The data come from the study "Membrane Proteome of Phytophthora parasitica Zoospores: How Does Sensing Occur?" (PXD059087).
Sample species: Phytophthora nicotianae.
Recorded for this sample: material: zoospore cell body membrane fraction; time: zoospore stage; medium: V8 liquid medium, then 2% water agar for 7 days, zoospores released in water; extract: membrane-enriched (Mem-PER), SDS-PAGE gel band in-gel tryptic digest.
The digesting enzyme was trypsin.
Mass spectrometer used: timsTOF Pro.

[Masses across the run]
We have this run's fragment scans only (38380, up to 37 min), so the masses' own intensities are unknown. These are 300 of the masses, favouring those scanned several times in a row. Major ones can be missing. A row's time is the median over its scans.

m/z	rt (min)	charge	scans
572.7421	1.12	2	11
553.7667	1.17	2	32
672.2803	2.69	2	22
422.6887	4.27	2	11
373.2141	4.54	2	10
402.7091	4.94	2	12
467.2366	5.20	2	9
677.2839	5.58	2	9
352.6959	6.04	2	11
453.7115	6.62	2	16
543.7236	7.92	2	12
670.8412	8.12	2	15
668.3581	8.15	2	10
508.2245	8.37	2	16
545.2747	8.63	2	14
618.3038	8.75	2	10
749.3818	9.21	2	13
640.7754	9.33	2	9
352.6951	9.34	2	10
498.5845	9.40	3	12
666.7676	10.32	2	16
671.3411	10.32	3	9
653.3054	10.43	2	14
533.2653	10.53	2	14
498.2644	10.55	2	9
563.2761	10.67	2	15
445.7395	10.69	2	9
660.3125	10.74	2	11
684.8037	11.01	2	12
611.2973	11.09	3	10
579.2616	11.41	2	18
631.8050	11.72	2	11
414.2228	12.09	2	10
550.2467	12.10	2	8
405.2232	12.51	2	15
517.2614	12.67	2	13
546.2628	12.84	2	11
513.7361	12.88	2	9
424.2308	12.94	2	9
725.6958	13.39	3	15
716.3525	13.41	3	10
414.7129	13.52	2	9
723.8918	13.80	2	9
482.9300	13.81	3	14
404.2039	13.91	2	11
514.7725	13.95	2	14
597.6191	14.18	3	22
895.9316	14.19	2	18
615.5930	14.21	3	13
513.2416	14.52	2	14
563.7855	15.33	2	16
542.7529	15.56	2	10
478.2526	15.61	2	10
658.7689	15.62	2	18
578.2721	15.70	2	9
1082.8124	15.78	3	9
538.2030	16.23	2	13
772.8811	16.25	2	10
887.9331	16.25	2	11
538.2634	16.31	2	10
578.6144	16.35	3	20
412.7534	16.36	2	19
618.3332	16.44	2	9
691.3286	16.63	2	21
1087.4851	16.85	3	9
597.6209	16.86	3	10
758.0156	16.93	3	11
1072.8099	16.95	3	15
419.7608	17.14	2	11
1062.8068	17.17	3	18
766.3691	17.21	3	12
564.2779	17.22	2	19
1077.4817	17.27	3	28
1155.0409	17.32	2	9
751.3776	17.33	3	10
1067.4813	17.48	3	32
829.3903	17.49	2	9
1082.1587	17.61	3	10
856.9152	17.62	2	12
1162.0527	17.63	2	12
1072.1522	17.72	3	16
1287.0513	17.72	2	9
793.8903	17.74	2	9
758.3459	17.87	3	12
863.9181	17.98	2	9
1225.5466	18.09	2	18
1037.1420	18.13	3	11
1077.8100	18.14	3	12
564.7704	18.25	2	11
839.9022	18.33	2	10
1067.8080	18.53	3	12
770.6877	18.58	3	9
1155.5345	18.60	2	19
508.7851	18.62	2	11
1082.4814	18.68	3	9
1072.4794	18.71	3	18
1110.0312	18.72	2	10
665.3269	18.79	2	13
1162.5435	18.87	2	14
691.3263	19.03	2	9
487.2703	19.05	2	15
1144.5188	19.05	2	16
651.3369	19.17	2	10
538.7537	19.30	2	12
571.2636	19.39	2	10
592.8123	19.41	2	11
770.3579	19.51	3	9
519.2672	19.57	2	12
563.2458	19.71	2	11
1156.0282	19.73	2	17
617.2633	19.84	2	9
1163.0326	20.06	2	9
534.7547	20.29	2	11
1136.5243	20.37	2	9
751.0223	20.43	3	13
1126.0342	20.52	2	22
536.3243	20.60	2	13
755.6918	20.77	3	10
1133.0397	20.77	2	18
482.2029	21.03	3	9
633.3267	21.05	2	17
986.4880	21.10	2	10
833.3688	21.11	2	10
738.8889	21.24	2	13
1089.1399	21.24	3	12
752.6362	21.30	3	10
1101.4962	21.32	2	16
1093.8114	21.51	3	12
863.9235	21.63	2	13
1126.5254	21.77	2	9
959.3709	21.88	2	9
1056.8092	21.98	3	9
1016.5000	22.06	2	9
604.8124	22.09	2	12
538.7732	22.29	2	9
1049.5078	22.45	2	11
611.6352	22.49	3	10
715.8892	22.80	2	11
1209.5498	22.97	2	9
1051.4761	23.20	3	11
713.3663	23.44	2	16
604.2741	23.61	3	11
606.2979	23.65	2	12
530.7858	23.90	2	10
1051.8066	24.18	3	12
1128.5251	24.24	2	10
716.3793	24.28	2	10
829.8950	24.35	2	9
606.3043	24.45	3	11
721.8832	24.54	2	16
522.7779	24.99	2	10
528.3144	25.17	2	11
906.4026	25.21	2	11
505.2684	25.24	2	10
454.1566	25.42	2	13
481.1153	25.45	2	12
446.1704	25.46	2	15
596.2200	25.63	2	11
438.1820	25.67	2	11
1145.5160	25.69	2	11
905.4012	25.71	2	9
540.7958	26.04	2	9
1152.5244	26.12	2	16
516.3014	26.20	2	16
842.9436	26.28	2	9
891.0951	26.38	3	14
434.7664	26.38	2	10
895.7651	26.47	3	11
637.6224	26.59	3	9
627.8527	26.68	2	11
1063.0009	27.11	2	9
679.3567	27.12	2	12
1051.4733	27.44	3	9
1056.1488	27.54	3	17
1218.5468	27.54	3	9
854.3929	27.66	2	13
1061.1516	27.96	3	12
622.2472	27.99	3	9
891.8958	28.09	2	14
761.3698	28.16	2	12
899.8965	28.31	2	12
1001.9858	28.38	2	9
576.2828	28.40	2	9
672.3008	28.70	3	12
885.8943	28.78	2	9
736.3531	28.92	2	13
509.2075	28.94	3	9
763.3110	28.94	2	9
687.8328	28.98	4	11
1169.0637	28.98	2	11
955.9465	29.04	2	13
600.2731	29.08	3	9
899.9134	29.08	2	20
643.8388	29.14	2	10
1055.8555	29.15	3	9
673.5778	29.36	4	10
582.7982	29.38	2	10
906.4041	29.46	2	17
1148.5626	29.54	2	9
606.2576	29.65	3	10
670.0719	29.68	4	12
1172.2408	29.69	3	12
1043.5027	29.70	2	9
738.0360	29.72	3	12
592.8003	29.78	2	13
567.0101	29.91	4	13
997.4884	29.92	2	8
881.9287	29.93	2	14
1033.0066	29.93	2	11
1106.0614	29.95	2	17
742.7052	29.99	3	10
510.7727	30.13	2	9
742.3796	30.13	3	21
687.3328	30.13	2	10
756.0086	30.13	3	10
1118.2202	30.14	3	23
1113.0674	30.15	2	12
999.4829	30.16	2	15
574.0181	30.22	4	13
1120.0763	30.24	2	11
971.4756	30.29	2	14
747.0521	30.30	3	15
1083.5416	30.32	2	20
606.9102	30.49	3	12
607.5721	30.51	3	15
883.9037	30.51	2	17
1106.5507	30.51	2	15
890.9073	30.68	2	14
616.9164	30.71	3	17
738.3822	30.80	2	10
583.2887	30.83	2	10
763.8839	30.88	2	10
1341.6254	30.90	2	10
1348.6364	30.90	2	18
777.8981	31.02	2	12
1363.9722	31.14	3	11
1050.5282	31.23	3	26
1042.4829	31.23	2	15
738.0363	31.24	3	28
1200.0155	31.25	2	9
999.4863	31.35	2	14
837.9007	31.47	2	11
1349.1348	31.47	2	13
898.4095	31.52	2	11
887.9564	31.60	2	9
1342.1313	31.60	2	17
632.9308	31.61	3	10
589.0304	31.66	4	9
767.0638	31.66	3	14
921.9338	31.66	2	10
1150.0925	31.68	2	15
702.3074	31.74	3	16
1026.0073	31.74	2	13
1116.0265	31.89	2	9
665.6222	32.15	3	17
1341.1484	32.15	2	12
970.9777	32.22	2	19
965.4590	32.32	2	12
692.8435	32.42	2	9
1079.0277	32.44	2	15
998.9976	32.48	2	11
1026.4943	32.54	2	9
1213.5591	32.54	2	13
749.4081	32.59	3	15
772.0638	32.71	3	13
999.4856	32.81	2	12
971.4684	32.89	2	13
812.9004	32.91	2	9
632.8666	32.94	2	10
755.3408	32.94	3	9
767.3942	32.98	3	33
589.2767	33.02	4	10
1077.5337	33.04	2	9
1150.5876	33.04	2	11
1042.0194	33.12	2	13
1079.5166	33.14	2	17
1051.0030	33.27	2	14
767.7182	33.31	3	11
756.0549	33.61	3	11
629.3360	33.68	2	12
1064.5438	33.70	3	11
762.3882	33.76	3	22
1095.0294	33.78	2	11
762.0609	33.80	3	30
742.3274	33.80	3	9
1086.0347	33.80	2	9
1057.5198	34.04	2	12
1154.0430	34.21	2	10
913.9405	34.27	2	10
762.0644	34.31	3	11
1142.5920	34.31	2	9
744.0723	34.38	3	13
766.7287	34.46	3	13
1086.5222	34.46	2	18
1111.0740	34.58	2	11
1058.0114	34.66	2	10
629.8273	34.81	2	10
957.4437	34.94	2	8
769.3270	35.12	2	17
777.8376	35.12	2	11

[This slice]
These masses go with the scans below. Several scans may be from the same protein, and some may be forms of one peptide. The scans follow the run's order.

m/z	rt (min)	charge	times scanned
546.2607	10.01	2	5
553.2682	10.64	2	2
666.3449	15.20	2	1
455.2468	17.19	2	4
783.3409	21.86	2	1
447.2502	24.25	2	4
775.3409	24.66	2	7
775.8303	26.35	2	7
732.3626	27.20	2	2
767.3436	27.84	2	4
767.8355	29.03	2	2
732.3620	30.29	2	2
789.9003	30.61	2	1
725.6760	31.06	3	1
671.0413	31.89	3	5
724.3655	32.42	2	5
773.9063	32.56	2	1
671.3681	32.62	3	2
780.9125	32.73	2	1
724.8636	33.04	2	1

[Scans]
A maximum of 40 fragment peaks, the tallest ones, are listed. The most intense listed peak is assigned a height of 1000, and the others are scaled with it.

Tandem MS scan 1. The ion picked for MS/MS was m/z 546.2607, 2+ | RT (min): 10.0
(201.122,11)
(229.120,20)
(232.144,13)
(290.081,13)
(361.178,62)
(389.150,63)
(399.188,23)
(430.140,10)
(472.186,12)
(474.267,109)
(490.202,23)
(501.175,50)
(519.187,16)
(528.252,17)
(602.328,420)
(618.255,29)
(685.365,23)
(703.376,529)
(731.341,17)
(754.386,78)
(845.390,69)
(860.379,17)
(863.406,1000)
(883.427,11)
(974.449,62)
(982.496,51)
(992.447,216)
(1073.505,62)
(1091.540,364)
Fragment matches: 232.14 (y2), 361.18 (y3), 474.27 (y4), 602.33 (y6), 703.38 (y7), 863.41 (y8), 992.45 (y9), 229.12 (b2), 389.15 (b3), 490.20 (b4), 618.26 (b6), 731.34 (b7), 860.38 (b8), 685.37 (y7-H2O), 845.39 (y8-H2O), 974.45 (y9-H2O), 472.19 (b4-H2O), 201.12 (a2), 290.08 (int. EC[+57.0215])
Interpretation: VEC[+57.0215]TGALEGR 99%
From: Uncharacterized protein (AM587_10009987, A0A0W8BWV4)

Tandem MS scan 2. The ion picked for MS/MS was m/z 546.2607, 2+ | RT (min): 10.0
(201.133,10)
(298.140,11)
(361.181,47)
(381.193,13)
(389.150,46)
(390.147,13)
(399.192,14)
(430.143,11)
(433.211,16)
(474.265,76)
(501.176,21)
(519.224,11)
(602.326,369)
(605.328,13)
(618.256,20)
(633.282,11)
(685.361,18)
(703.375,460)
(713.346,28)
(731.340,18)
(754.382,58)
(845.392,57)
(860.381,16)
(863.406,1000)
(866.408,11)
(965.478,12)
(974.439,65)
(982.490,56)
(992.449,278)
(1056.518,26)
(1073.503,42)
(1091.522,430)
Same precursor as scan 1 and at about the same time. Shared peaks include scan 1's b7, b8, y3, y4, y6, y7, y8 and y9.
Fragment matches: 361.18 (y3), 474.27 (y4), 602.33 (y6), 703.38 (y7), 863.41 (y8), 992.45 (y9), 389.15 (b3), 618.26 (b6), 731.34 (b7), 860.38 (b8), 685.36 (y7-H2O), 845.39 (y8-H2O), 974.44 (y9-H2O), 1091.52 (p), 390.15 (int. C[+57.0215]TGA)
Interpretation: VEC[+57.0215]TGALEGR 99%
From: Uncharacterized protein (AM587_10009987, A0A0W8BWV4)

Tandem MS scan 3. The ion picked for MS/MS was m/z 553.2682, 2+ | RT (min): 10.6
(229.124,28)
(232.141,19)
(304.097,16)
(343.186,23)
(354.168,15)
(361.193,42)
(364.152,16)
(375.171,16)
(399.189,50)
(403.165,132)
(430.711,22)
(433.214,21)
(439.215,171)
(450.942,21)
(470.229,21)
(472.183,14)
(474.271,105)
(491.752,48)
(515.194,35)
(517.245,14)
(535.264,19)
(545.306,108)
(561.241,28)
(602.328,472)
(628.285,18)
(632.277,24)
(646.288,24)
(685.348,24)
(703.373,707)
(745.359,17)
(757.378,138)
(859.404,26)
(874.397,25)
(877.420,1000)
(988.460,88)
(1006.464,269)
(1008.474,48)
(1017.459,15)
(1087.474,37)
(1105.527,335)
Against scan 1, the neutral mass is about 14.01 Da heavier. The peaks in common include that scan's y2, y4, y6 and y7. Moved by the same mass: that scan's b3 to 403.17, b6 to 632.28, b7 to 745.36, b8 to 874.40, y8 to 877.42.
Fragment matches: 232.14 (y2), 474.27 (y4), 545.31 (y5), 602.33 (y6), 703.37 (y7), 877.42 (y8), 439.22 (y8++), 1006.46 (y9), 403.17 (b3), 561.24 (b5), 632.28 (b6), 745.36 (b7), 874.40 (b8), 343.19 (y7-H2O++), 859.40 (y8-H2O), 988.46 (y9-H2O), 375.17 (a3), 1105.53 (p), 304.10 (int. EC[+71.0371])
Interpretation: VEC[+71.0371]TGALEGR 90%
From: Uncharacterized protein (AM587_10009987, A0A0W8BWV4)

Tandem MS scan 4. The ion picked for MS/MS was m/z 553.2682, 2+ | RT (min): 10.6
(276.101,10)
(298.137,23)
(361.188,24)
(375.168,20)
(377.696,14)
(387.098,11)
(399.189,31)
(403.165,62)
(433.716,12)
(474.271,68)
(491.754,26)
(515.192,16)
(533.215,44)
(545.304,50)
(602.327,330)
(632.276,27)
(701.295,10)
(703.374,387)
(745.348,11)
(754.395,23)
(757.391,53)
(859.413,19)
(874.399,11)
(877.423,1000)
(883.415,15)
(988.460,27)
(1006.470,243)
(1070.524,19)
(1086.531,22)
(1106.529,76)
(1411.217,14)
Same precursor as scan 3 and at about the same time. The peaks in common include scan 3's b7, b8, y4, y5, y6, y7, y8 and y9.
Fragment matches: 361.19 (y3), 474.27 (y4), 545.30 (y5), 602.33 (y6), 703.37 (y7), 877.42 (y8), 1006.47 (y9), 403.17 (b3), 632.28 (b6), 745.35 (b7), 874.40 (b8), 859.41 (y8-H2O), 988.46 (y9-H2O), 375.17 (a3), 276.10 (int. C[+71.0371]T)
Interpretation: VEC[+71.0371]TGALEGR 90%
From: Uncharacterized protein (AM587_10009987, A0A0W8BWV4)

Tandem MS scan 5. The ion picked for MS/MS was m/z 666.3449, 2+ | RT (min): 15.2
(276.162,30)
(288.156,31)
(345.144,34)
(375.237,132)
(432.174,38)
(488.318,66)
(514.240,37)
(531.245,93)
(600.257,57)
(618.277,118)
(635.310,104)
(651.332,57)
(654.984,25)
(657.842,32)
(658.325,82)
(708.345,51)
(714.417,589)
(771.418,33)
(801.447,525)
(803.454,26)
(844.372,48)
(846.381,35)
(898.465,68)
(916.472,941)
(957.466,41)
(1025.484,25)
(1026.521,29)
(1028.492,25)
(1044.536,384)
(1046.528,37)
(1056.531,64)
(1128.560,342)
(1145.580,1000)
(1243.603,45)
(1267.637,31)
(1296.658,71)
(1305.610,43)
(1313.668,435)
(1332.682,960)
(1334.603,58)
Fragment matches: 276.16 (y2), 375.24 (y3), 488.32 (y4), 714.42 (y6), 801.45 (y7), 916.47 (y8), 1044.54 (y9), 1145.58 (y10), 288.16 (b3), 531.25 (b5), 618.28 (b6), 844.37 (b8), 957.47 (b9), 1056.53 (b10), 898.47 (y8-H2O), 1026.52 (y9-H2O), 1128.56 (y10-NH3), 600.26 (b6-H2O), 657.84 (p-NH3++), 345.14 (int. TQD), 432.17 (int. TQDS)
Interpretation: SVTQDSPEIVTR 99%
From: Uncharacterized protein (AM587_10009987, A0A0W8BWV4)

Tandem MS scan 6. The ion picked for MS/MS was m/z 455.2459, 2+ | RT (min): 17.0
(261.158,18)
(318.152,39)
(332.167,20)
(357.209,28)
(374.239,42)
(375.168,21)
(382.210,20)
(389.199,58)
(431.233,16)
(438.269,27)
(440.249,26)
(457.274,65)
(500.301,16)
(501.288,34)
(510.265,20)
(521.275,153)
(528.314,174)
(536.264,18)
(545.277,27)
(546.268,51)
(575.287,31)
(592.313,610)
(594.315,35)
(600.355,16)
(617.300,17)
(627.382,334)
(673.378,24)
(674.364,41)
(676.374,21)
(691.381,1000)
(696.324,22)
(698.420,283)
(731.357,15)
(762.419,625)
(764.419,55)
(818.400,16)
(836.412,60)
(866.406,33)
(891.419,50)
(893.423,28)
Fragment matches: 261.16 (y2), 374.24 (y3), 521.28 (y4), 592.31 (y5), 691.38 (y6), 762.42 (y7), 357.21 (y3-NH3), 457.27 (y4-CH4SO), 528.31 (y5-CH4SO), 575.29 (y5-NH3), 627.38 (y6-CH4SO), 698.42 (y7-CH4SO), 332.17 (int. AM[+15.9949]L), 375.17 (int. M[+15.9949]LN), 431.23 (int. VAM[+15.9949]L)
Interpretation: FAVAM[+15.9949]LNK 99%
From: Uncharacterized protein (AM587_10009987, A0A0W8BWV4)

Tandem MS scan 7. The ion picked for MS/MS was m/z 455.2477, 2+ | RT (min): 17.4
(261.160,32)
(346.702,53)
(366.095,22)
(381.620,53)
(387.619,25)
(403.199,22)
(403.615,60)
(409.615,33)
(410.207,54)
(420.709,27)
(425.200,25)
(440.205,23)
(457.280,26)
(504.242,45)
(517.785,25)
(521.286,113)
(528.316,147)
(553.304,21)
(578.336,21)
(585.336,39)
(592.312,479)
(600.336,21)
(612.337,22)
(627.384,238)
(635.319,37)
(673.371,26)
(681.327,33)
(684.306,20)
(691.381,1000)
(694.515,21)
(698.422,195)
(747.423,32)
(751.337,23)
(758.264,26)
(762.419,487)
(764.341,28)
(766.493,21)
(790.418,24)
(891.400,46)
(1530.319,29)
The same precursor as scan 6 and at about the same time. Recurring here: scan 6's y2, y5, y6 and y7.
Fragment matches: 261.16 (y2), 592.31 (y5), 691.38 (y6), 762.42 (y7), 457.28 (y4-CH4SO), 504.24 (y4-NH3), 528.32 (y5-CH4SO), 627.38 (y6-CH4SO), 698.42 (y7-CH4SO), 585.34 (b6-CH4SO)
Interpretation: FAVAM[+15.9949]LNK 95%
From: Uncharacterized protein (AM587_10009987, A0A0W8BWV4)

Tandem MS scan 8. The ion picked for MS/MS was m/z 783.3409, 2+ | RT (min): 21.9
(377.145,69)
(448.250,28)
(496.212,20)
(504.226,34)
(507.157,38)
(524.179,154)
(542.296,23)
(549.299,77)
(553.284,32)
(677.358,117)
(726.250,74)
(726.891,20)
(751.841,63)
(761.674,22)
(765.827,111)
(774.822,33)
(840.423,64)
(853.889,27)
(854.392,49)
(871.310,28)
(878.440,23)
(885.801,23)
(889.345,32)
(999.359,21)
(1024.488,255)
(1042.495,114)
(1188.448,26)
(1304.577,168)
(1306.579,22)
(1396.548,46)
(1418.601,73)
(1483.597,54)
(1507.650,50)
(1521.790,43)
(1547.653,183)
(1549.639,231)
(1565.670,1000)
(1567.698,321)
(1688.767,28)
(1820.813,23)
Fragment matches: 448.25 (y4), 549.30 (y5), 677.36 (y6), 840.42 (y7), 1042.50 (y8), 1418.60 (y11), 377.15 (b3), 524.18 (b4), 726.25 (b5), 1024.49 (y8-H2O), 507.16 (b4-NH3), 871.31 (b6-H2O), 999.36 (b7-H2O), 774.82 (p-NH3++), 1565.67 (p)
Interpretation: FNDM[+15.9949]W[+15.9949]YQTSVSR 90%
From: Uncharacterized protein (AM587_10009987, A0A0W8BWV4)

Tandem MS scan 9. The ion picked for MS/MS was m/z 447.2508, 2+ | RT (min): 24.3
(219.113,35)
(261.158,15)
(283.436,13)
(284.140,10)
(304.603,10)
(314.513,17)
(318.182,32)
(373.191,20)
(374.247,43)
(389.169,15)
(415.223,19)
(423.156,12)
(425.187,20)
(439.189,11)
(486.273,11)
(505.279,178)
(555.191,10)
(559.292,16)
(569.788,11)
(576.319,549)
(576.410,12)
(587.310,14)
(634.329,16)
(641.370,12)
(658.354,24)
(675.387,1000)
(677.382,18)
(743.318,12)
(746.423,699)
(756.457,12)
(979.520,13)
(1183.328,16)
Compared with scan 6, the neutral mass is about 15.99 Da lighter. Recurring here: that scan's y2. Moved by the same mass: that scan's y4 to 505.28, y5 to 576.32, y6 to 675.39, y7 to 746.42.
Fragment matches: 261.16 (y2), 505.28 (y4), 576.32 (y5), 675.39 (y6), 746.42 (y7), 219.11 (b2), 318.18 (b3), 559.29 (y5-NH3), 658.35 (y6-NH3), 373.19 (int. AVAM)
Interpretation: FAVAMLNK 99%
From: Uncharacterized protein (AM587_10009987, A0A0W8BWV4)

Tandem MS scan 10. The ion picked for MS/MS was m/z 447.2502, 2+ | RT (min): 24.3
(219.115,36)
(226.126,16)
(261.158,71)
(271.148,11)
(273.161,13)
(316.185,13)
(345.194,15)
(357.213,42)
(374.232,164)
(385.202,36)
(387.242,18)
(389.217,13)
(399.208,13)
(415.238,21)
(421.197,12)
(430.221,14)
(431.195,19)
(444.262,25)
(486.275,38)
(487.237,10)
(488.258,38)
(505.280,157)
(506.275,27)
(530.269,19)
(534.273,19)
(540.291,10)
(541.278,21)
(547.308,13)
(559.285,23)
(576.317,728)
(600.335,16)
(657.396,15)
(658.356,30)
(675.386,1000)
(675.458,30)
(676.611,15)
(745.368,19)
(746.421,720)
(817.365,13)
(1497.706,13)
The same precursor as scan 9 and at about the same time. Recurring here: that scan's b2, y2, y4, y5, y6 and y7.
Fragment matches: 261.16 (y2), 505.28 (y4), 576.32 (y5), 675.39 (y6), 746.42 (y7), 219.12 (b2), 389.22 (b4), 357.21 (y3-NH3), 488.26 (y4-NH3), 559.29 (y5-NH3), 658.36 (y6-NH3), 415.24 (int. VAML)
Interpretation: FAVAMLNK 99%
From: Uncharacterized protein (AM587_10009987, A0A0W8BWV4)

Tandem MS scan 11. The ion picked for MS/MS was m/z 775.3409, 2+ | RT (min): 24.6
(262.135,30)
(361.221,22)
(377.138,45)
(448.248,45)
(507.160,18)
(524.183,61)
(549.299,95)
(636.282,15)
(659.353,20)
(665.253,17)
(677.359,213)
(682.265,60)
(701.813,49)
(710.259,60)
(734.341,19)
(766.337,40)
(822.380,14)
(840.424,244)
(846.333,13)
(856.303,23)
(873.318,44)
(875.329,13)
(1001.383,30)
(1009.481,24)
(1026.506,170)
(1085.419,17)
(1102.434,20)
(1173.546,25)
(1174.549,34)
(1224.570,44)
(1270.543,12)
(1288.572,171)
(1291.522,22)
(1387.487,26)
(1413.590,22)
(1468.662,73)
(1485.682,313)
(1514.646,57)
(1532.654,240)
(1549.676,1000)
Relative to scan 8, this peptide measures about 16.00 Da lighter. The peaks in common include that scan's b4, y4, y5, y6 and y7. Moved by the same mass: that scan's b5 to 710.26, y8 to 1026.51.
Fragment matches: 361.22 (y3), 448.25 (y4), 549.30 (y5), 677.36 (y6), 840.42 (y7), 1026.51 (y8), 1173.55 (y9), 1288.57 (y10), 701.81 (y11++), 524.18 (b4), 710.26 (b5), 873.32 (b6), 1001.38 (b7), 1102.43 (b8), 659.35 (y6-H2O), 1009.48 (y8-NH3), 1224.57 (y10-CH4SO), 636.28 (y10-NH3++), 507.16 (b4-NH3), 856.30 (b6-NH3), 1085.42 (b8-NH3), 1270.54 (b10-H2O), 682.27 (a5), 766.34 (p-H2O++), 1549.68 (p), 1174.55 (y9 iso1)
Interpretation: FNDM[+15.9949]WYQTSVSR 99%
From: Uncharacterized protein (AM587_10009987, A0A0W8BWV4)

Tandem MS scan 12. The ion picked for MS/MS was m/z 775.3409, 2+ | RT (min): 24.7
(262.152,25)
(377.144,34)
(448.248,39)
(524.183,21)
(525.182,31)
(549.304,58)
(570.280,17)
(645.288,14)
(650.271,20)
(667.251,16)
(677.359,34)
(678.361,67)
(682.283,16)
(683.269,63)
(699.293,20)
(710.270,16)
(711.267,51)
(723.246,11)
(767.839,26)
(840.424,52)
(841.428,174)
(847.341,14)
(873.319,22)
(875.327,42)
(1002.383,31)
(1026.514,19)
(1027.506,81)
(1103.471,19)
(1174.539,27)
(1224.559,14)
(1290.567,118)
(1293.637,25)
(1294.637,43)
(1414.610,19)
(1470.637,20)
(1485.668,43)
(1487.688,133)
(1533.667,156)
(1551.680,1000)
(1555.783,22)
Same precursor as scan 11 and at about the same time. Recurring here: scan 11's b4, b5, b6, y4, y5, y6, y7 and y8.
Fragment matches: 262.15 (y2), 448.25 (y4), 549.30 (y5), 677.36 (y6), 840.42 (y7), 1026.51 (y8), 377.14 (b3), 524.18 (b4), 710.27 (b5), 873.32 (b6)
Interpretation: FNDM[+15.9949]WYQTSVSR 90%
From: Uncharacterized protein (AM587_10009987, A0A0W8BWV4)

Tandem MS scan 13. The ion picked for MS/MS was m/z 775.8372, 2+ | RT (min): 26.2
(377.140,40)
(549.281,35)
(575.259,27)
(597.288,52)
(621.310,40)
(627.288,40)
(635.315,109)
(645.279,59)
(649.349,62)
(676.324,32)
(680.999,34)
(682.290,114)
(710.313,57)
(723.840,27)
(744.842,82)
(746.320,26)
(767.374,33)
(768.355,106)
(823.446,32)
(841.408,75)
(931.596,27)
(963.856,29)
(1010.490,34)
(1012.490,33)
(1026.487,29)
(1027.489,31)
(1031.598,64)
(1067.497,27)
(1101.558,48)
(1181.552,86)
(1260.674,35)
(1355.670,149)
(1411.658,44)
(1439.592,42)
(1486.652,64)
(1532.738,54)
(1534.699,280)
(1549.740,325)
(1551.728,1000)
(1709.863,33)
Against scan 12, this peptide measures about 0.99 Da heavier. The peaks in common include that scan's b3. Moved by the same mass: scan 12's y7 to 841.41, y8 to 1027.49.
Fragment matches: 841.41 (y7), 1027.49 (y8), 645.28 (y10++), 377.14 (b3)
Interpretation: FNDM[+15.9949]WYQ[+0.9840]TSVSR 55%
From: Uncharacterized protein (AM587_10009987, A0A0W8BWV4), if the peptide is right

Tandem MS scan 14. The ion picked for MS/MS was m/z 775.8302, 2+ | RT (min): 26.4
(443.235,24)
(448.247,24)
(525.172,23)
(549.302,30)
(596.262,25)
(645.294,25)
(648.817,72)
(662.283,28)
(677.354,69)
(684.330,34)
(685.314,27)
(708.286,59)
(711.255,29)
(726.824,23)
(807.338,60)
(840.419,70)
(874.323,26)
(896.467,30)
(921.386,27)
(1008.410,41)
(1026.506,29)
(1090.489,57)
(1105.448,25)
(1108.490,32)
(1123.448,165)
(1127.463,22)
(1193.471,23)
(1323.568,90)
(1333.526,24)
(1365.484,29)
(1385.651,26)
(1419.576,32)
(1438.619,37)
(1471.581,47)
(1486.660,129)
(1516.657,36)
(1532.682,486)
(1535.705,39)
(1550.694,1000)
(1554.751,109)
Relative to scan 11, the neutral mass is about 0.98 Da heavier. The peaks in common include that scan's y4, y5, y6, y7 and y8. Moved by the same mass: that scan's b4 to 525.17.
Fragment matches: 448.25 (y4), 549.30 (y5), 677.35 (y6), 840.42 (y7), 1026.51 (y8), 525.17 (b4), 711.26 (b5), 874.32 (b6)
Interpretation: FN[+0.9840]DM[+15.9949]WYQTSVSR 70%
From: Uncharacterized protein (AM587_10009987, A0A0W8BWV4), if the peptide is right

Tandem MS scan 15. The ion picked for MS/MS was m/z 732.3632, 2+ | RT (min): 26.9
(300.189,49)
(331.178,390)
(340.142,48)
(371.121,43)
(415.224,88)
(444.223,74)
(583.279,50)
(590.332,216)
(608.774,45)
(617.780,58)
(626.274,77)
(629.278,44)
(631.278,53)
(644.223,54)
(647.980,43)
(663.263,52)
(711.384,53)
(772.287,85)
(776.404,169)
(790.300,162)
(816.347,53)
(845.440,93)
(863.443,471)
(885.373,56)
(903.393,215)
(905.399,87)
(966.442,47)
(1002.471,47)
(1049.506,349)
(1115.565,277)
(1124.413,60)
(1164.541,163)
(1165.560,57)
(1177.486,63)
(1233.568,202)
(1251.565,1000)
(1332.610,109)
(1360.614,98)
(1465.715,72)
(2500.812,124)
Fragment matches: 590.33 (y4), 776.40 (y5), 863.44 (y6), 1049.51 (y8), 1164.54 (y9), 1251.57 (y10), 626.27 (y10++), 300.19 (b3), 415.22 (b4), 1002.47 (b9), 331.18 (y2-H2O), 845.44 (y6-H2O), 1233.57 (y10-H2O), 617.78 (y10-NH3++), 1332.61 (y11-H2O), 583.28 (b6-H2O), 444.22 (int. QLW[+15.9949])
Interpretation: LVSDGESWQLW[+15.9949]K 70%
From: Uncharacterized protein (AM587_10009987, A0A0W8BWV4), if the peptide is right

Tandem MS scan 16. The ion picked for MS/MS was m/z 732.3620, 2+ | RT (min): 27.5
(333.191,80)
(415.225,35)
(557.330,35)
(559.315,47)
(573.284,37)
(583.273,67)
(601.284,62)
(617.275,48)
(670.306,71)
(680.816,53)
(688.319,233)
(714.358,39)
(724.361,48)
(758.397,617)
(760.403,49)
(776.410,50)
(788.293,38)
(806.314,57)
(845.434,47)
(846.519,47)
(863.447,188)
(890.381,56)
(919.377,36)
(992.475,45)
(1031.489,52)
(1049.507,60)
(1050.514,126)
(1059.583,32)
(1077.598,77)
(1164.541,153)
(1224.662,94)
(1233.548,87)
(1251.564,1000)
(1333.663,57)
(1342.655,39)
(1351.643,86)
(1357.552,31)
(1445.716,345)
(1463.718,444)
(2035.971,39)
Fragment matches: 333.19 (y2), 776.41 (y5), 863.45 (y6), 992.48 (y7), 1049.51 (y8), 1164.54 (y9), 1251.56 (y10), 415.23 (b4), 601.28 (b6), 688.32 (b7), 890.38 (b8), 845.43 (y6-H2O), 1031.49 (y8-H2O), 1233.55 (y10-H2O), 617.28 (y10-H2O++), 583.27 (b6-H2O), 670.31 (b7-H2O), 1463.72 (p)
Interpretation: LVSDGESW[+15.9949]QLWK 85%
From: Uncharacterized protein (AM587_10009987, A0A0W8BWV4)

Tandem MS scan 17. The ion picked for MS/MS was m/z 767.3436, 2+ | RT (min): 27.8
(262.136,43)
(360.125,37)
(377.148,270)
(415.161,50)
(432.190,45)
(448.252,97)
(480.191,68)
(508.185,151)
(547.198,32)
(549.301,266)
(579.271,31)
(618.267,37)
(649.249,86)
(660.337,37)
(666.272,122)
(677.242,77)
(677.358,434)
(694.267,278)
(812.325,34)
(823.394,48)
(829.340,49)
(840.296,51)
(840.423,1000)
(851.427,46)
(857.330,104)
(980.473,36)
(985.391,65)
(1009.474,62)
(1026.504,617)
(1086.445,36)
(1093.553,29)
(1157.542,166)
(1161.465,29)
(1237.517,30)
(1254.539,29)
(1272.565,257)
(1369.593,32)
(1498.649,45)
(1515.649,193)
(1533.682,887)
Compared with scan 11, this peptide measures about 15.99 Da lighter. The peaks in common include scan 11's y4, y5, y6, y7 and y8. Moved by the same mass: scan 11's b4 to 508.19, b5 to 694.27, b6 to 857.33, b7 to 985.39, b8 to 1086.45.
Fragment matches: 448.25 (y4), 549.30 (y5), 677.36 (y6), 840.42 (y7), 1026.50 (y8), 1157.54 (y9), 579.27 (y9++), 1272.57 (y10), 377.15 (b3), 508.19 (b4), 694.27 (b5), 857.33 (b6), 985.39 (b7), 1086.45 (b8), 660.34 (y6-NH3), 823.39 (y7-NH3), 1009.47 (y8-NH3), 1369.59 (y11-NH3), 677.24 (b5-NH3), 840.30 (b6-NH3), 1254.54 (b10-H2O), 480.19 (a4), 666.27 (a5), 829.34 (a6), 1533.68 (p), 547.20 (int. NDMW)
Interpretation: FNDMWYQTSVSR 99%
From: Uncharacterized protein (AM587_10009987, A0A0W8BWV4)

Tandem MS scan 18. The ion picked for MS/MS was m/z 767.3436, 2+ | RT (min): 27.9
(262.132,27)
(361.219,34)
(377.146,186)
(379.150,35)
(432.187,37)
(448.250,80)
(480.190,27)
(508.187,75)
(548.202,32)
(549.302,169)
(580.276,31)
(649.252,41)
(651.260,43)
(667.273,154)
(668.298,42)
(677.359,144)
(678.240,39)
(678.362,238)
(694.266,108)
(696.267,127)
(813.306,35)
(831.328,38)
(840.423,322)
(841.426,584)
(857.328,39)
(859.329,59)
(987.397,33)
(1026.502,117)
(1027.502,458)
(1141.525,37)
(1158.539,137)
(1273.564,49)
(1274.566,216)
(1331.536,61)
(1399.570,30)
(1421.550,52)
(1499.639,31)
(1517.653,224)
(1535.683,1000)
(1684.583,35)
The same precursor as scan 17 and at about the same time. The peaks in common include that scan's b4, b5, b6, y4, y5, y6, y7 and y8.
Fragment matches: 361.22 (y3), 448.25 (y4), 549.30 (y5), 677.36 (y6), 840.42 (y7), 1026.50 (y8), 377.15 (b3), 508.19 (b4), 694.27 (b5), 857.33 (b6), 480.19 (a4)
Interpretation: FNDMWYQTSVSR 99%
From: Uncharacterized protein (AM587_10009987, A0A0W8BWV4)

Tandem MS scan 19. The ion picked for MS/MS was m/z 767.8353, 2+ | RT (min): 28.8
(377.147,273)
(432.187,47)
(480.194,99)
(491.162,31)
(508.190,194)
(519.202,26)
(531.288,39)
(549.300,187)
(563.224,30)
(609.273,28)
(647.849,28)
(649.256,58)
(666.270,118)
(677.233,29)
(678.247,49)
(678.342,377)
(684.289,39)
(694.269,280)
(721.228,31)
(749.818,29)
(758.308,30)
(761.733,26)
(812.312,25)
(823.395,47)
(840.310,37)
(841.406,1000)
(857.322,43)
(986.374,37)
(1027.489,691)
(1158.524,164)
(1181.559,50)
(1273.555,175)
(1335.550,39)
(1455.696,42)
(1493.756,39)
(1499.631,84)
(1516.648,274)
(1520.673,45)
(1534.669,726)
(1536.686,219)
Relative to scan 17, this peptide measures about 0.98 Da heavier. The peaks in common include scan 17's b3, b4, b5, b6 and y5. Moved by the same mass: scan 17's b7 to 986.37, y6 to 678.34, y7 to 841.41, y8 to 1027.49, y9 to 1158.52.
Fragment matches: 549.30 (y5), 678.34 (y6), 841.41 (y7), 1027.49 (y8), 1158.52 (y9), 1273.56 (y10), 377.15 (b3), 508.19 (b4), 694.27 (b5), 857.32 (b6), 986.37 (b7), 531.29 (y5-H2O), 823.40 (y7-H2O), 491.16 (b4-NH3), 677.23 (b5-NH3), 840.31 (b6-NH3), 480.19 (a4), 666.27 (a5), 1534.67 (p)
Interpretation: FNDMWYQ[+0.9840]TSVSR 99%
From: Uncharacterized protein (AM587_10009987, A0A0W8BWV4)

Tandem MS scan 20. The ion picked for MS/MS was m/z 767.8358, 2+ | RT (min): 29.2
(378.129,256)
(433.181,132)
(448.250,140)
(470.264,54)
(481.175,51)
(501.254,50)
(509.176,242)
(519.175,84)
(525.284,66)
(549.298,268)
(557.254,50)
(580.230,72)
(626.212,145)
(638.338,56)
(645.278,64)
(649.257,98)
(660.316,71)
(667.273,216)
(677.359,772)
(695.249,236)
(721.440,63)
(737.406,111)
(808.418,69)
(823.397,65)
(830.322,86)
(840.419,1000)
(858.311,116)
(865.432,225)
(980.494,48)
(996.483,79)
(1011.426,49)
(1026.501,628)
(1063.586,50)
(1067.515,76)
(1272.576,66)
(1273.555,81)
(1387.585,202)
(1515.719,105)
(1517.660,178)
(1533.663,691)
Against scan 17, the neutral mass is about 0.98 Da heavier. Recurring here: that scan's y4, y5, y6, y7, y8 and y10. Moved by the same mass: that scan's b3 to 378.13, b5 to 695.25, b6 to 858.31.
Fragment matches: 448.25 (y4), 549.30 (y5), 677.36 (y6), 840.42 (y7), 1026.50 (y8), 1272.58 (y10), 1387.59 (y11), 378.13 (b3), 695.25 (b5), 858.31 (b6), 823.40 (y7-NH3), 830.32 (a6)
Interpretation: FN[+0.9840]DMWYQTSVSR 98%
From: Uncharacterized protein (AM587_10009987, A0A0W8BWV4)

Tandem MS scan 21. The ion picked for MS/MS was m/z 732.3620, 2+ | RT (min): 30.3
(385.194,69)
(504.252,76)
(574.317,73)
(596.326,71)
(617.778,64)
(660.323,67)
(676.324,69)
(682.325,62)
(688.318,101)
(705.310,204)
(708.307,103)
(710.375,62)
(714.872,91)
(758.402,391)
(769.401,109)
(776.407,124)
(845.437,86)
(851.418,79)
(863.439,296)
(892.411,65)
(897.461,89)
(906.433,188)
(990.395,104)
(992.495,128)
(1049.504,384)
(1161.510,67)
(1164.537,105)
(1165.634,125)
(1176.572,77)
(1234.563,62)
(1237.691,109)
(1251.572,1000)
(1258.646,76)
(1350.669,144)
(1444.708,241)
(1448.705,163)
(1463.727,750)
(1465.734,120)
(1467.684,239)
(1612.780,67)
Fragment matches: 776.41 (y5), 863.44 (y6), 992.50 (y7), 1049.50 (y8), 1164.54 (y9), 1251.57 (y10), 688.32 (b7), 845.44 (y6-H2O), 617.78 (y10-NH3++), 660.32 (a7), 1463.73 (p)
Interpretation: LVSDGESW[+15.9949]QLWK 35% or LVSDGESWQLW[+15.9949]K 35%
From: Uncharacterized protein (AM587_10009987, A0A0W8BWV4), if the peptide is right

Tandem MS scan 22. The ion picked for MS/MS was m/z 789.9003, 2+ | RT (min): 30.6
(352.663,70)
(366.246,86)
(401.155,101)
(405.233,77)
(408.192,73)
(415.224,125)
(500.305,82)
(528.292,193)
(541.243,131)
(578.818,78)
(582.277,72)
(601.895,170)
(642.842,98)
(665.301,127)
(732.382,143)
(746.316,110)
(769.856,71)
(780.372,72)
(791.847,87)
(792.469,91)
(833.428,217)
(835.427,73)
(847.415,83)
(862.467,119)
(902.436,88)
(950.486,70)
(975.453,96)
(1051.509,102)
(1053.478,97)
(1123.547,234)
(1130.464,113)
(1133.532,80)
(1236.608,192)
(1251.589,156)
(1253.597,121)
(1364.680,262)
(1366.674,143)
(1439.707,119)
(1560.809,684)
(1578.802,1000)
Fragment matches: 732.38 (y6), 833.43 (y7), 1051.51 (y8), 1251.59 (y10), 1364.68 (y11), 847.42 (b7), 1578.80 (p)
Interpretation: ITIEAW[+31.9898]TQC[+57.0215]GLVR 40%
From: Uncharacterized protein (AM587_10009987, A0A0W8BWV4), if the peptide is right

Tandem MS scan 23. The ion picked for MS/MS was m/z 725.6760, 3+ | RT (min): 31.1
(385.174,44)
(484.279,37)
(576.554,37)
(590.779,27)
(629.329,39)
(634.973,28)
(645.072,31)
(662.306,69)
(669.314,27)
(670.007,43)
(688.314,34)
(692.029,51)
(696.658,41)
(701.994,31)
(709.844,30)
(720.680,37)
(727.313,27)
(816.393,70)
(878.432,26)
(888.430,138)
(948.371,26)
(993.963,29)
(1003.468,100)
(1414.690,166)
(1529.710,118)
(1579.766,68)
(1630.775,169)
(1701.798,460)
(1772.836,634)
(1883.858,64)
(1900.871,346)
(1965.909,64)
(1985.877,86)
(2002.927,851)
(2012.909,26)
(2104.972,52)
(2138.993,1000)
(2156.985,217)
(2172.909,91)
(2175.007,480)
Fragment matches: 629.33 (y5), 888.43 (y7), 1414.69 (y11), 1529.71 (y12), 1630.78 (y13), 1701.80 (y14), 1772.84 (y15), 2002.93 (y17), 701.99 (y18+++), 1883.86 (y16-H2O), 385.17 (b4-H2O), 2175.01 (p)
Interpretation: ATTEAATDFHVE[+14.0157]C[+57.0215]VFTYAK 35%
From: Uncharacterized protein (AM587_10009987, A0A0W8BWV4), if the peptide is right

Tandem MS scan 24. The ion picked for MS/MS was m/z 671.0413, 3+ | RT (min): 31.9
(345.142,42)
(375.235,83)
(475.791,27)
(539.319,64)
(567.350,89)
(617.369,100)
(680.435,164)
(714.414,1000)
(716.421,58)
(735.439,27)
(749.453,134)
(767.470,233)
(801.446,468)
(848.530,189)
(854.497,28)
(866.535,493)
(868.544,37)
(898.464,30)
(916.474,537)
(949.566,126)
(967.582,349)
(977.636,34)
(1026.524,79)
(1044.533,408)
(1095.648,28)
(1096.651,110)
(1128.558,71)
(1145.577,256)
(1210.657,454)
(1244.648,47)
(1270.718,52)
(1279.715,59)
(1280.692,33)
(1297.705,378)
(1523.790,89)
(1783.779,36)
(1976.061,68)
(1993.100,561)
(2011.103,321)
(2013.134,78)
Compared with scan 5, this peptide measures about 679.43 Da heavier. Recurring here: scan 5's y3, y6, y7, y8, y9 and y10. Shifted by that mass: scan 5's b3 to 967.58 (b9 here), b5 to 1210.66 (b11 here), b6 to 1297.71 (b12 here), b8 to 1523.79 (b14 here).
Fragment matches: 375.24 (y3), 714.41 (y6), 801.45 (y7), 916.47 (y8), 1044.53 (y9), 1145.58 (y10), 1244.65 (y11), 567.35 (b5), 680.44 (b6), 767.47 (b7), 866.54 (b8), 967.58 (b9), 1095.65 (b10), 1210.66 (b11), 1297.71 (b12), 1523.79 (b14), 898.46 (y8-H2O), 1026.52 (y9-H2O), 1128.56 (y10-NH3), 749.45 (b7-H2O), 848.53 (b8-H2O), 949.57 (b9-H2O), 539.32 (b10-H2O++), 2011.10 (p), 345.14 (int. TQD)
Interpretation: KPIDILSVTQDSPEIVTR 99%
From: Uncharacterized protein (AM587_10009987, A0A0W8BWV4)

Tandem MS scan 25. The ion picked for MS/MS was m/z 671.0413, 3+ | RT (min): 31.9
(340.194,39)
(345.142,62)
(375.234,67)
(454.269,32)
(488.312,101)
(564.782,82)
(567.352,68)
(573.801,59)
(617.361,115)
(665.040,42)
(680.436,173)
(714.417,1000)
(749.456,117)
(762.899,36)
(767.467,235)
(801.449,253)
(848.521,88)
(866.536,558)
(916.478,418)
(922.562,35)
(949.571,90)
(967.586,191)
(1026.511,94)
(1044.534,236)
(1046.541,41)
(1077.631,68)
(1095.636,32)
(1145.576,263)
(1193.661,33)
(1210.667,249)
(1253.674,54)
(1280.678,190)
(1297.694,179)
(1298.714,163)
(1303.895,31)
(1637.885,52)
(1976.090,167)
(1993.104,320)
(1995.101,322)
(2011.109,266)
Same precursor as scan 24 and at about the same time. Recurring here: that scan's b11, b12, y3, y6, y7, y8, y9 and y10.
Fragment matches: 375.23 (y3), 488.31 (y4), 617.36 (y5), 714.42 (y6), 801.45 (y7), 916.48 (y8), 1044.53 (y9), 1145.58 (y10), 454.27 (b4), 567.35 (b5), 680.44 (b6), 767.47 (b7), 866.54 (b8), 967.59 (b9), 1095.64 (b10), 1210.67 (b11), 1297.69 (b12), 1026.51 (y9-H2O), 564.78 (y10-NH3++), 749.46 (b7-H2O), 848.52 (b8-H2O), 949.57 (b9-H2O), 1077.63 (b10-H2O), 1193.66 (b11-NH3), 1280.68 (b12-NH3), 665.04 (p-H2O+++), 2011.11 (p), 345.14 (int. TQD)
Interpretation: KPIDILSVTQDSPEIVTR 99%
From: Uncharacterized protein (AM587_10009987, A0A0W8BWV4)

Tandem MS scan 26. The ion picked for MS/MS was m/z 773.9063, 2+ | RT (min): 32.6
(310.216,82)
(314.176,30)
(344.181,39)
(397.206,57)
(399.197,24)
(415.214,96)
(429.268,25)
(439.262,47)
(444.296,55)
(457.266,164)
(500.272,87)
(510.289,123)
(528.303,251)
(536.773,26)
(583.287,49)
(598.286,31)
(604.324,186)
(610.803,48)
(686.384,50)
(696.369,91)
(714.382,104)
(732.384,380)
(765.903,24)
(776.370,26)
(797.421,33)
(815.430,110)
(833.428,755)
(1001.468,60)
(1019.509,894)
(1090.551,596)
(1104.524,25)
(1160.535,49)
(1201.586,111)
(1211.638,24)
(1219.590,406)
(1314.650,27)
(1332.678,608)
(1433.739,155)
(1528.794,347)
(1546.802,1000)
Fragment matches: 444.30 (y4), 604.32 (y5), 732.38 (y6), 833.43 (y7), 1019.51 (y8), 1090.55 (y9), 1219.59 (y10), 1332.68 (y11), 457.27 (b4), 528.30 (b5), 714.38 (b6), 815.43 (b7), 1160.54 (b10), 536.77 (y9-H2O++), 1201.59 (y10-H2O), 310.22 (b3-H2O), 510.29 (b5-H2O), 696.37 (b6-H2O), 797.42 (b7-H2O), 429.27 (a4), 686.38 (a6), 1546.80 (p), 344.18 (int. TIE)
Interpretation: ITIEAWTQC[+57.0215]GLVR 99%
From: Uncharacterized protein (AM587_10009987, A0A0W8BWV4)

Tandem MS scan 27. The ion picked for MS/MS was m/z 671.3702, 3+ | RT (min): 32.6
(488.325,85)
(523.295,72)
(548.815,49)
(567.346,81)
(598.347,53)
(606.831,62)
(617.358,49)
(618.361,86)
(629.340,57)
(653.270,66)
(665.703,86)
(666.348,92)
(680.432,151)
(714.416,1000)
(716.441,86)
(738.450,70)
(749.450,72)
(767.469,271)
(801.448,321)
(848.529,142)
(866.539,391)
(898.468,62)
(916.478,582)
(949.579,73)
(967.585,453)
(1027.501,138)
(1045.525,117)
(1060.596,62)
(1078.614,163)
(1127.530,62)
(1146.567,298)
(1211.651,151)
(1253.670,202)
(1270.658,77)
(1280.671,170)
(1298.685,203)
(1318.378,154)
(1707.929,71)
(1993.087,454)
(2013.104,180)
Relative to scan 24, the neutral mass is about 0.99 Da heavier. The peaks in common include scan 24's b5, b6, b7, b8, b9, y6, y7 and y8. Moved by the same mass: scan 24's b11 to 1211.65, b12 to 1298.69, y9 to 1045.53, y10 to 1146.57.
Fragment matches: 488.33 (y4), 617.36 (y5), 714.42 (y6), 801.45 (y7), 916.48 (y8), 1045.53 (y9), 1146.57 (y10), 567.35 (b5), 680.43 (b6), 767.47 (b7), 866.54 (b8), 967.59 (b9), 548.82 (b10++), 1211.65 (b11), 1298.69 (b12), 898.47 (y8-H2O), 1027.50 (y9-H2O), 749.45 (b7-H2O), 848.53 (b8-H2O), 949.58 (b9-H2O), 1078.61 (b10-H2O), 1280.67 (b12-H2O), 665.70 (p-NH3+++)
Interpretation: KPIDILSVTQ[+0.9840]DSPEIVTR 99%
From: Uncharacterized protein (AM587_10009987, A0A0W8BWV4)

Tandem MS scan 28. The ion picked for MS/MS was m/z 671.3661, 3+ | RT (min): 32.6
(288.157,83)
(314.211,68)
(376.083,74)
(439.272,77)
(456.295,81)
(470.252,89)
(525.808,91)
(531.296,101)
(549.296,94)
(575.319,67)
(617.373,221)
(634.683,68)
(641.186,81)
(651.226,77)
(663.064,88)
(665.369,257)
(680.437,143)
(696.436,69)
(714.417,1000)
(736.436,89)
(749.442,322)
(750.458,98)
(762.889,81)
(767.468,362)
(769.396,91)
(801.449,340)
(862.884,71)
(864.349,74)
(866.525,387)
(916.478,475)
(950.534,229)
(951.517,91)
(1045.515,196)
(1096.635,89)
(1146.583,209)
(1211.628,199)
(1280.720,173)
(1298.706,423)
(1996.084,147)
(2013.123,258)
The same precursor as scan 27 and at about the same time. Recurring here: scan 27's b11, b12, y5, y6, y7, y8, y9 and y10.
Fragment matches: 617.37 (y5), 714.42 (y6), 801.45 (y7), 916.48 (y8), 1045.52 (y9), 1146.58 (y10), 680.44 (b6), 767.47 (b7), 866.53 (b8), 1096.64 (b10), 1211.63 (b11), 1298.71 (b12), 762.89 (b14++), 749.44 (b7-H2O), 665.37 (p-H2O+++), 288.16 (int. SVT), 314.21 (int. ILS)
Interpretation: KPIDILSVTQ[+0.9840]DSPEIVTR 99%
From: Uncharacterized protein (AM587_10009987, A0A0W8BWV4)

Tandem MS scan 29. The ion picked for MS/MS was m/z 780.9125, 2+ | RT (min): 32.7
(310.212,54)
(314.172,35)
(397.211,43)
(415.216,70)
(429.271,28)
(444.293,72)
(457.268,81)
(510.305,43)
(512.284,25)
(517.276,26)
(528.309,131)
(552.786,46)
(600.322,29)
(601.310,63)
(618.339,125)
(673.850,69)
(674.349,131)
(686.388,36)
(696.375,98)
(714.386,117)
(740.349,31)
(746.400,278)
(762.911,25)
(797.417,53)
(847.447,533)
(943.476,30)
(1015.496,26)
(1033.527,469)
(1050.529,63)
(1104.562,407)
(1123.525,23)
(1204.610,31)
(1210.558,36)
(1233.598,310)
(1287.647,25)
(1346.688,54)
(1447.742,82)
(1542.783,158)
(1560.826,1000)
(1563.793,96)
Compared with scan 26, the neutral mass is about 14.01 Da heavier. Recurring here: scan 26's b4, b5, b6 and y4. Moved by the same mass: scan 26's y5 to 618.34, y6 to 746.40, y7 to 847.45, y8 to 1033.53, y9 to 1104.56.
Fragment matches: 444.29 (y4), 618.34 (y5), 746.40 (y6), 847.45 (y7), 1033.53 (y8), 517.28 (y8++), 1104.56 (y9), 552.79 (y9++), 1233.60 (y10), 1346.69 (y11), 673.85 (y11++), 1447.74 (y12), 457.27 (b4), 528.31 (b5), 714.39 (b6), 943.48 (b8), 1287.65 (b11), 601.31 (y5-NH3), 415.22 (y7-H2O++), 310.21 (b3-H2O), 696.38 (b6-H2O), 797.42 (b7-H2O), 429.27 (a4), 686.39 (a6), 1560.83 (p), 314.17 (int. IEA)
Interpretation: ITIEAWTQC[+71.0371]GLVR 90%
From: Uncharacterized protein (AM587_10009987, A0A0W8BWV4)

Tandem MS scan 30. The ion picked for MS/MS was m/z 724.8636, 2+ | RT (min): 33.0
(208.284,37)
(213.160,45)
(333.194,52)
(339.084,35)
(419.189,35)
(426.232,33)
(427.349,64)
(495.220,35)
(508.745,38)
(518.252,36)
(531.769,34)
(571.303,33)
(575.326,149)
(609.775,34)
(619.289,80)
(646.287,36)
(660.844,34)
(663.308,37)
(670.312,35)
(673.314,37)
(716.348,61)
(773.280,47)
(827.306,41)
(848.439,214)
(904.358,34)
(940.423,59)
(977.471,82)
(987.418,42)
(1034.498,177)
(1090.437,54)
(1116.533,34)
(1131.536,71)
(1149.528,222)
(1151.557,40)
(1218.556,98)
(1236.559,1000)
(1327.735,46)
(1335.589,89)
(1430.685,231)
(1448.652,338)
Compared with scan 16, this peptide measures about 15.00 Da lighter. Shared peaks include scan 16's y2. Moved by the same mass: that scan's y6 to 848.44, y7 to 977.47, y8 to 1034.50, y9 to 1149.53, y10 to 1236.56.
Fragment matches: 333.19 (y2), 575.33 (y4), 848.44 (y6), 977.47 (y7), 1034.50 (y8), 1149.53 (y9), 1236.56 (y10), 213.16 (b2), 1116.53 (b10), 508.75 (y8-H2O++), 1131.54 (y9-H2O), 1218.56 (y10-H2O), 609.78 (y10-H2O++), 670.31 (b7-H2O), 716.35 (p-NH3++)
Interpretation: LVSDGESWQ[+0.9840]LWK 95%
From: Uncharacterized protein (AM587_10009987, A0A0W8BWV4)

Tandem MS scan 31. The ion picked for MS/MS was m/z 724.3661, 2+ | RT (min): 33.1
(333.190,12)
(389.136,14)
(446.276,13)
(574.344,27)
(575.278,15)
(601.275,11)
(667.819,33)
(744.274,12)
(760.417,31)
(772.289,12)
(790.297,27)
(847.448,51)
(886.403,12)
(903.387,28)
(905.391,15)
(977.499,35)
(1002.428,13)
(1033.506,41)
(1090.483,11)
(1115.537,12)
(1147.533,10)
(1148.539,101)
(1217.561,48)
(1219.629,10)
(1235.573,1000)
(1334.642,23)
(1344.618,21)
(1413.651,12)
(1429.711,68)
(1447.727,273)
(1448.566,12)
Against scan 30, this peptide measures about 1.00 Da lighter. The peaks in common include that scan's y2. Moved by the same mass: scan 30's b10 to 1115.54, y4 to 574.34, y6 to 847.45, y8 to 1033.51, y9 to 1148.54.
Fragment matches: 333.19 (y2), 446.28 (y3), 574.34 (y4), 760.42 (y5), 847.45 (y6), 1033.51 (y8), 1148.54 (y9), 1235.57 (y10), 1334.64 (y11), 667.82 (y11++), 601.28 (b6), 1115.54 (b10), 1217.56 (y10-H2O), 1447.73 (p)
Interpretation: LVSDGESWQLWK 99%
From: Uncharacterized protein (AM587_10009987, A0A0W8BWV4)

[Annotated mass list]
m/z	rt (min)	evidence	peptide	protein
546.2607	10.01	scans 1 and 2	VEC[+57.0215]TGALEGR	Uncharacterized protein (A0A0W8BWV4)
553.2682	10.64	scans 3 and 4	VEC[+71.0371]TGALEGR	Uncharacterized protein (A0A0W8BWV4)
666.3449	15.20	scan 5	SVTQDSPEIVTR	Uncharacterized protein (A0A0W8BWV4)
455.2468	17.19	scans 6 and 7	FAVAM[+15.9949]LNK	Uncharacterized protein (A0A0W8BWV4)
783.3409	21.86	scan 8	FNDM[+15.9949]W[+15.9949]YQTSVSR	Uncharacterized protein (A0A0W8BWV4)
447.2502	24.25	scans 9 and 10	FAVAMLNK	Uncharacterized protein (A0A0W8BWV4)
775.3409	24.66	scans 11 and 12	FNDM[+15.9949]WYQTSVSR	Uncharacterized protein (A0A0W8BWV4)
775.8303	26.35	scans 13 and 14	FN[+0.9840]DM[+15.9949]WYQTSVSR (uncertain)	Uncharacterized protein (A0A0W8BWV4), if the peptide is right
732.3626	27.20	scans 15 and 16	LVSDGESW[+15.9949]QLWK	Uncharacterized protein (A0A0W8BWV4)
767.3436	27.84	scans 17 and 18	FNDMWYQTSVSR	Uncharacterized protein (A0A0W8BWV4)
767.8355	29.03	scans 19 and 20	FNDMWYQ[+0.9840]TSVSR	Uncharacterized protein (A0A0W8BWV4)
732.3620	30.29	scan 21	LVSDGESW[+15.9949]QLWK (only a guess)	Uncharacterized protein (A0A0W8BWV4), if the peptide is right
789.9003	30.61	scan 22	ITIEAW[+31.9898]TQC[+57.0215]GLVR (only a guess)	Uncharacterized protein (A0A0W8BWV4), if the peptide is right
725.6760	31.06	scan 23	ATTEAATDFHVE[+14.0157]C[+57.0215]VFTYAK (only a guess)	Uncharacterized protein (A0A0W8BWV4), if the peptide is right
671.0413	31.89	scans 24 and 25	KPIDILSVTQDSPEIVTR	Uncharacterized protein (A0A0W8BWV4)
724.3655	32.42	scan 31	LVSDGESWQLWK	Uncharacterized protein (A0A0W8BWV4)
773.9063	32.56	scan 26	ITIEAWTQC[+57.0215]GLVR	Uncharacterized protein (A0A0W8BWV4)
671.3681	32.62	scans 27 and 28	KPIDILSVTQ[+0.9840]DSPEIVTR	Uncharacterized protein (A0A0W8BWV4)
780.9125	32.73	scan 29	ITIEAWTQC[+71.0371]GLVR	Uncharacterized protein (A0A0W8BWV4)
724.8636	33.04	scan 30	LVSDGESWQ[+0.9840]LWK	Uncharacterized protein (A0A0W8BWV4)

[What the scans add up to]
- Scans 1, 2, 3, 4, 5, 6, 7, 8, 9, 10, 11, 12, 16, 17, 18, 19, 20, 24, 25, 26, 27, 28, 29, 30 and 31: 7 peptides of Uncharacterized protein (AM587_10009987, A0A0W8BWV4). These scans cover residues 781-792, 819-831, 851-862 and 904-939 of its 1125 residues. Scans 13, 14, 15, 21, 22 and 23 may belong here too.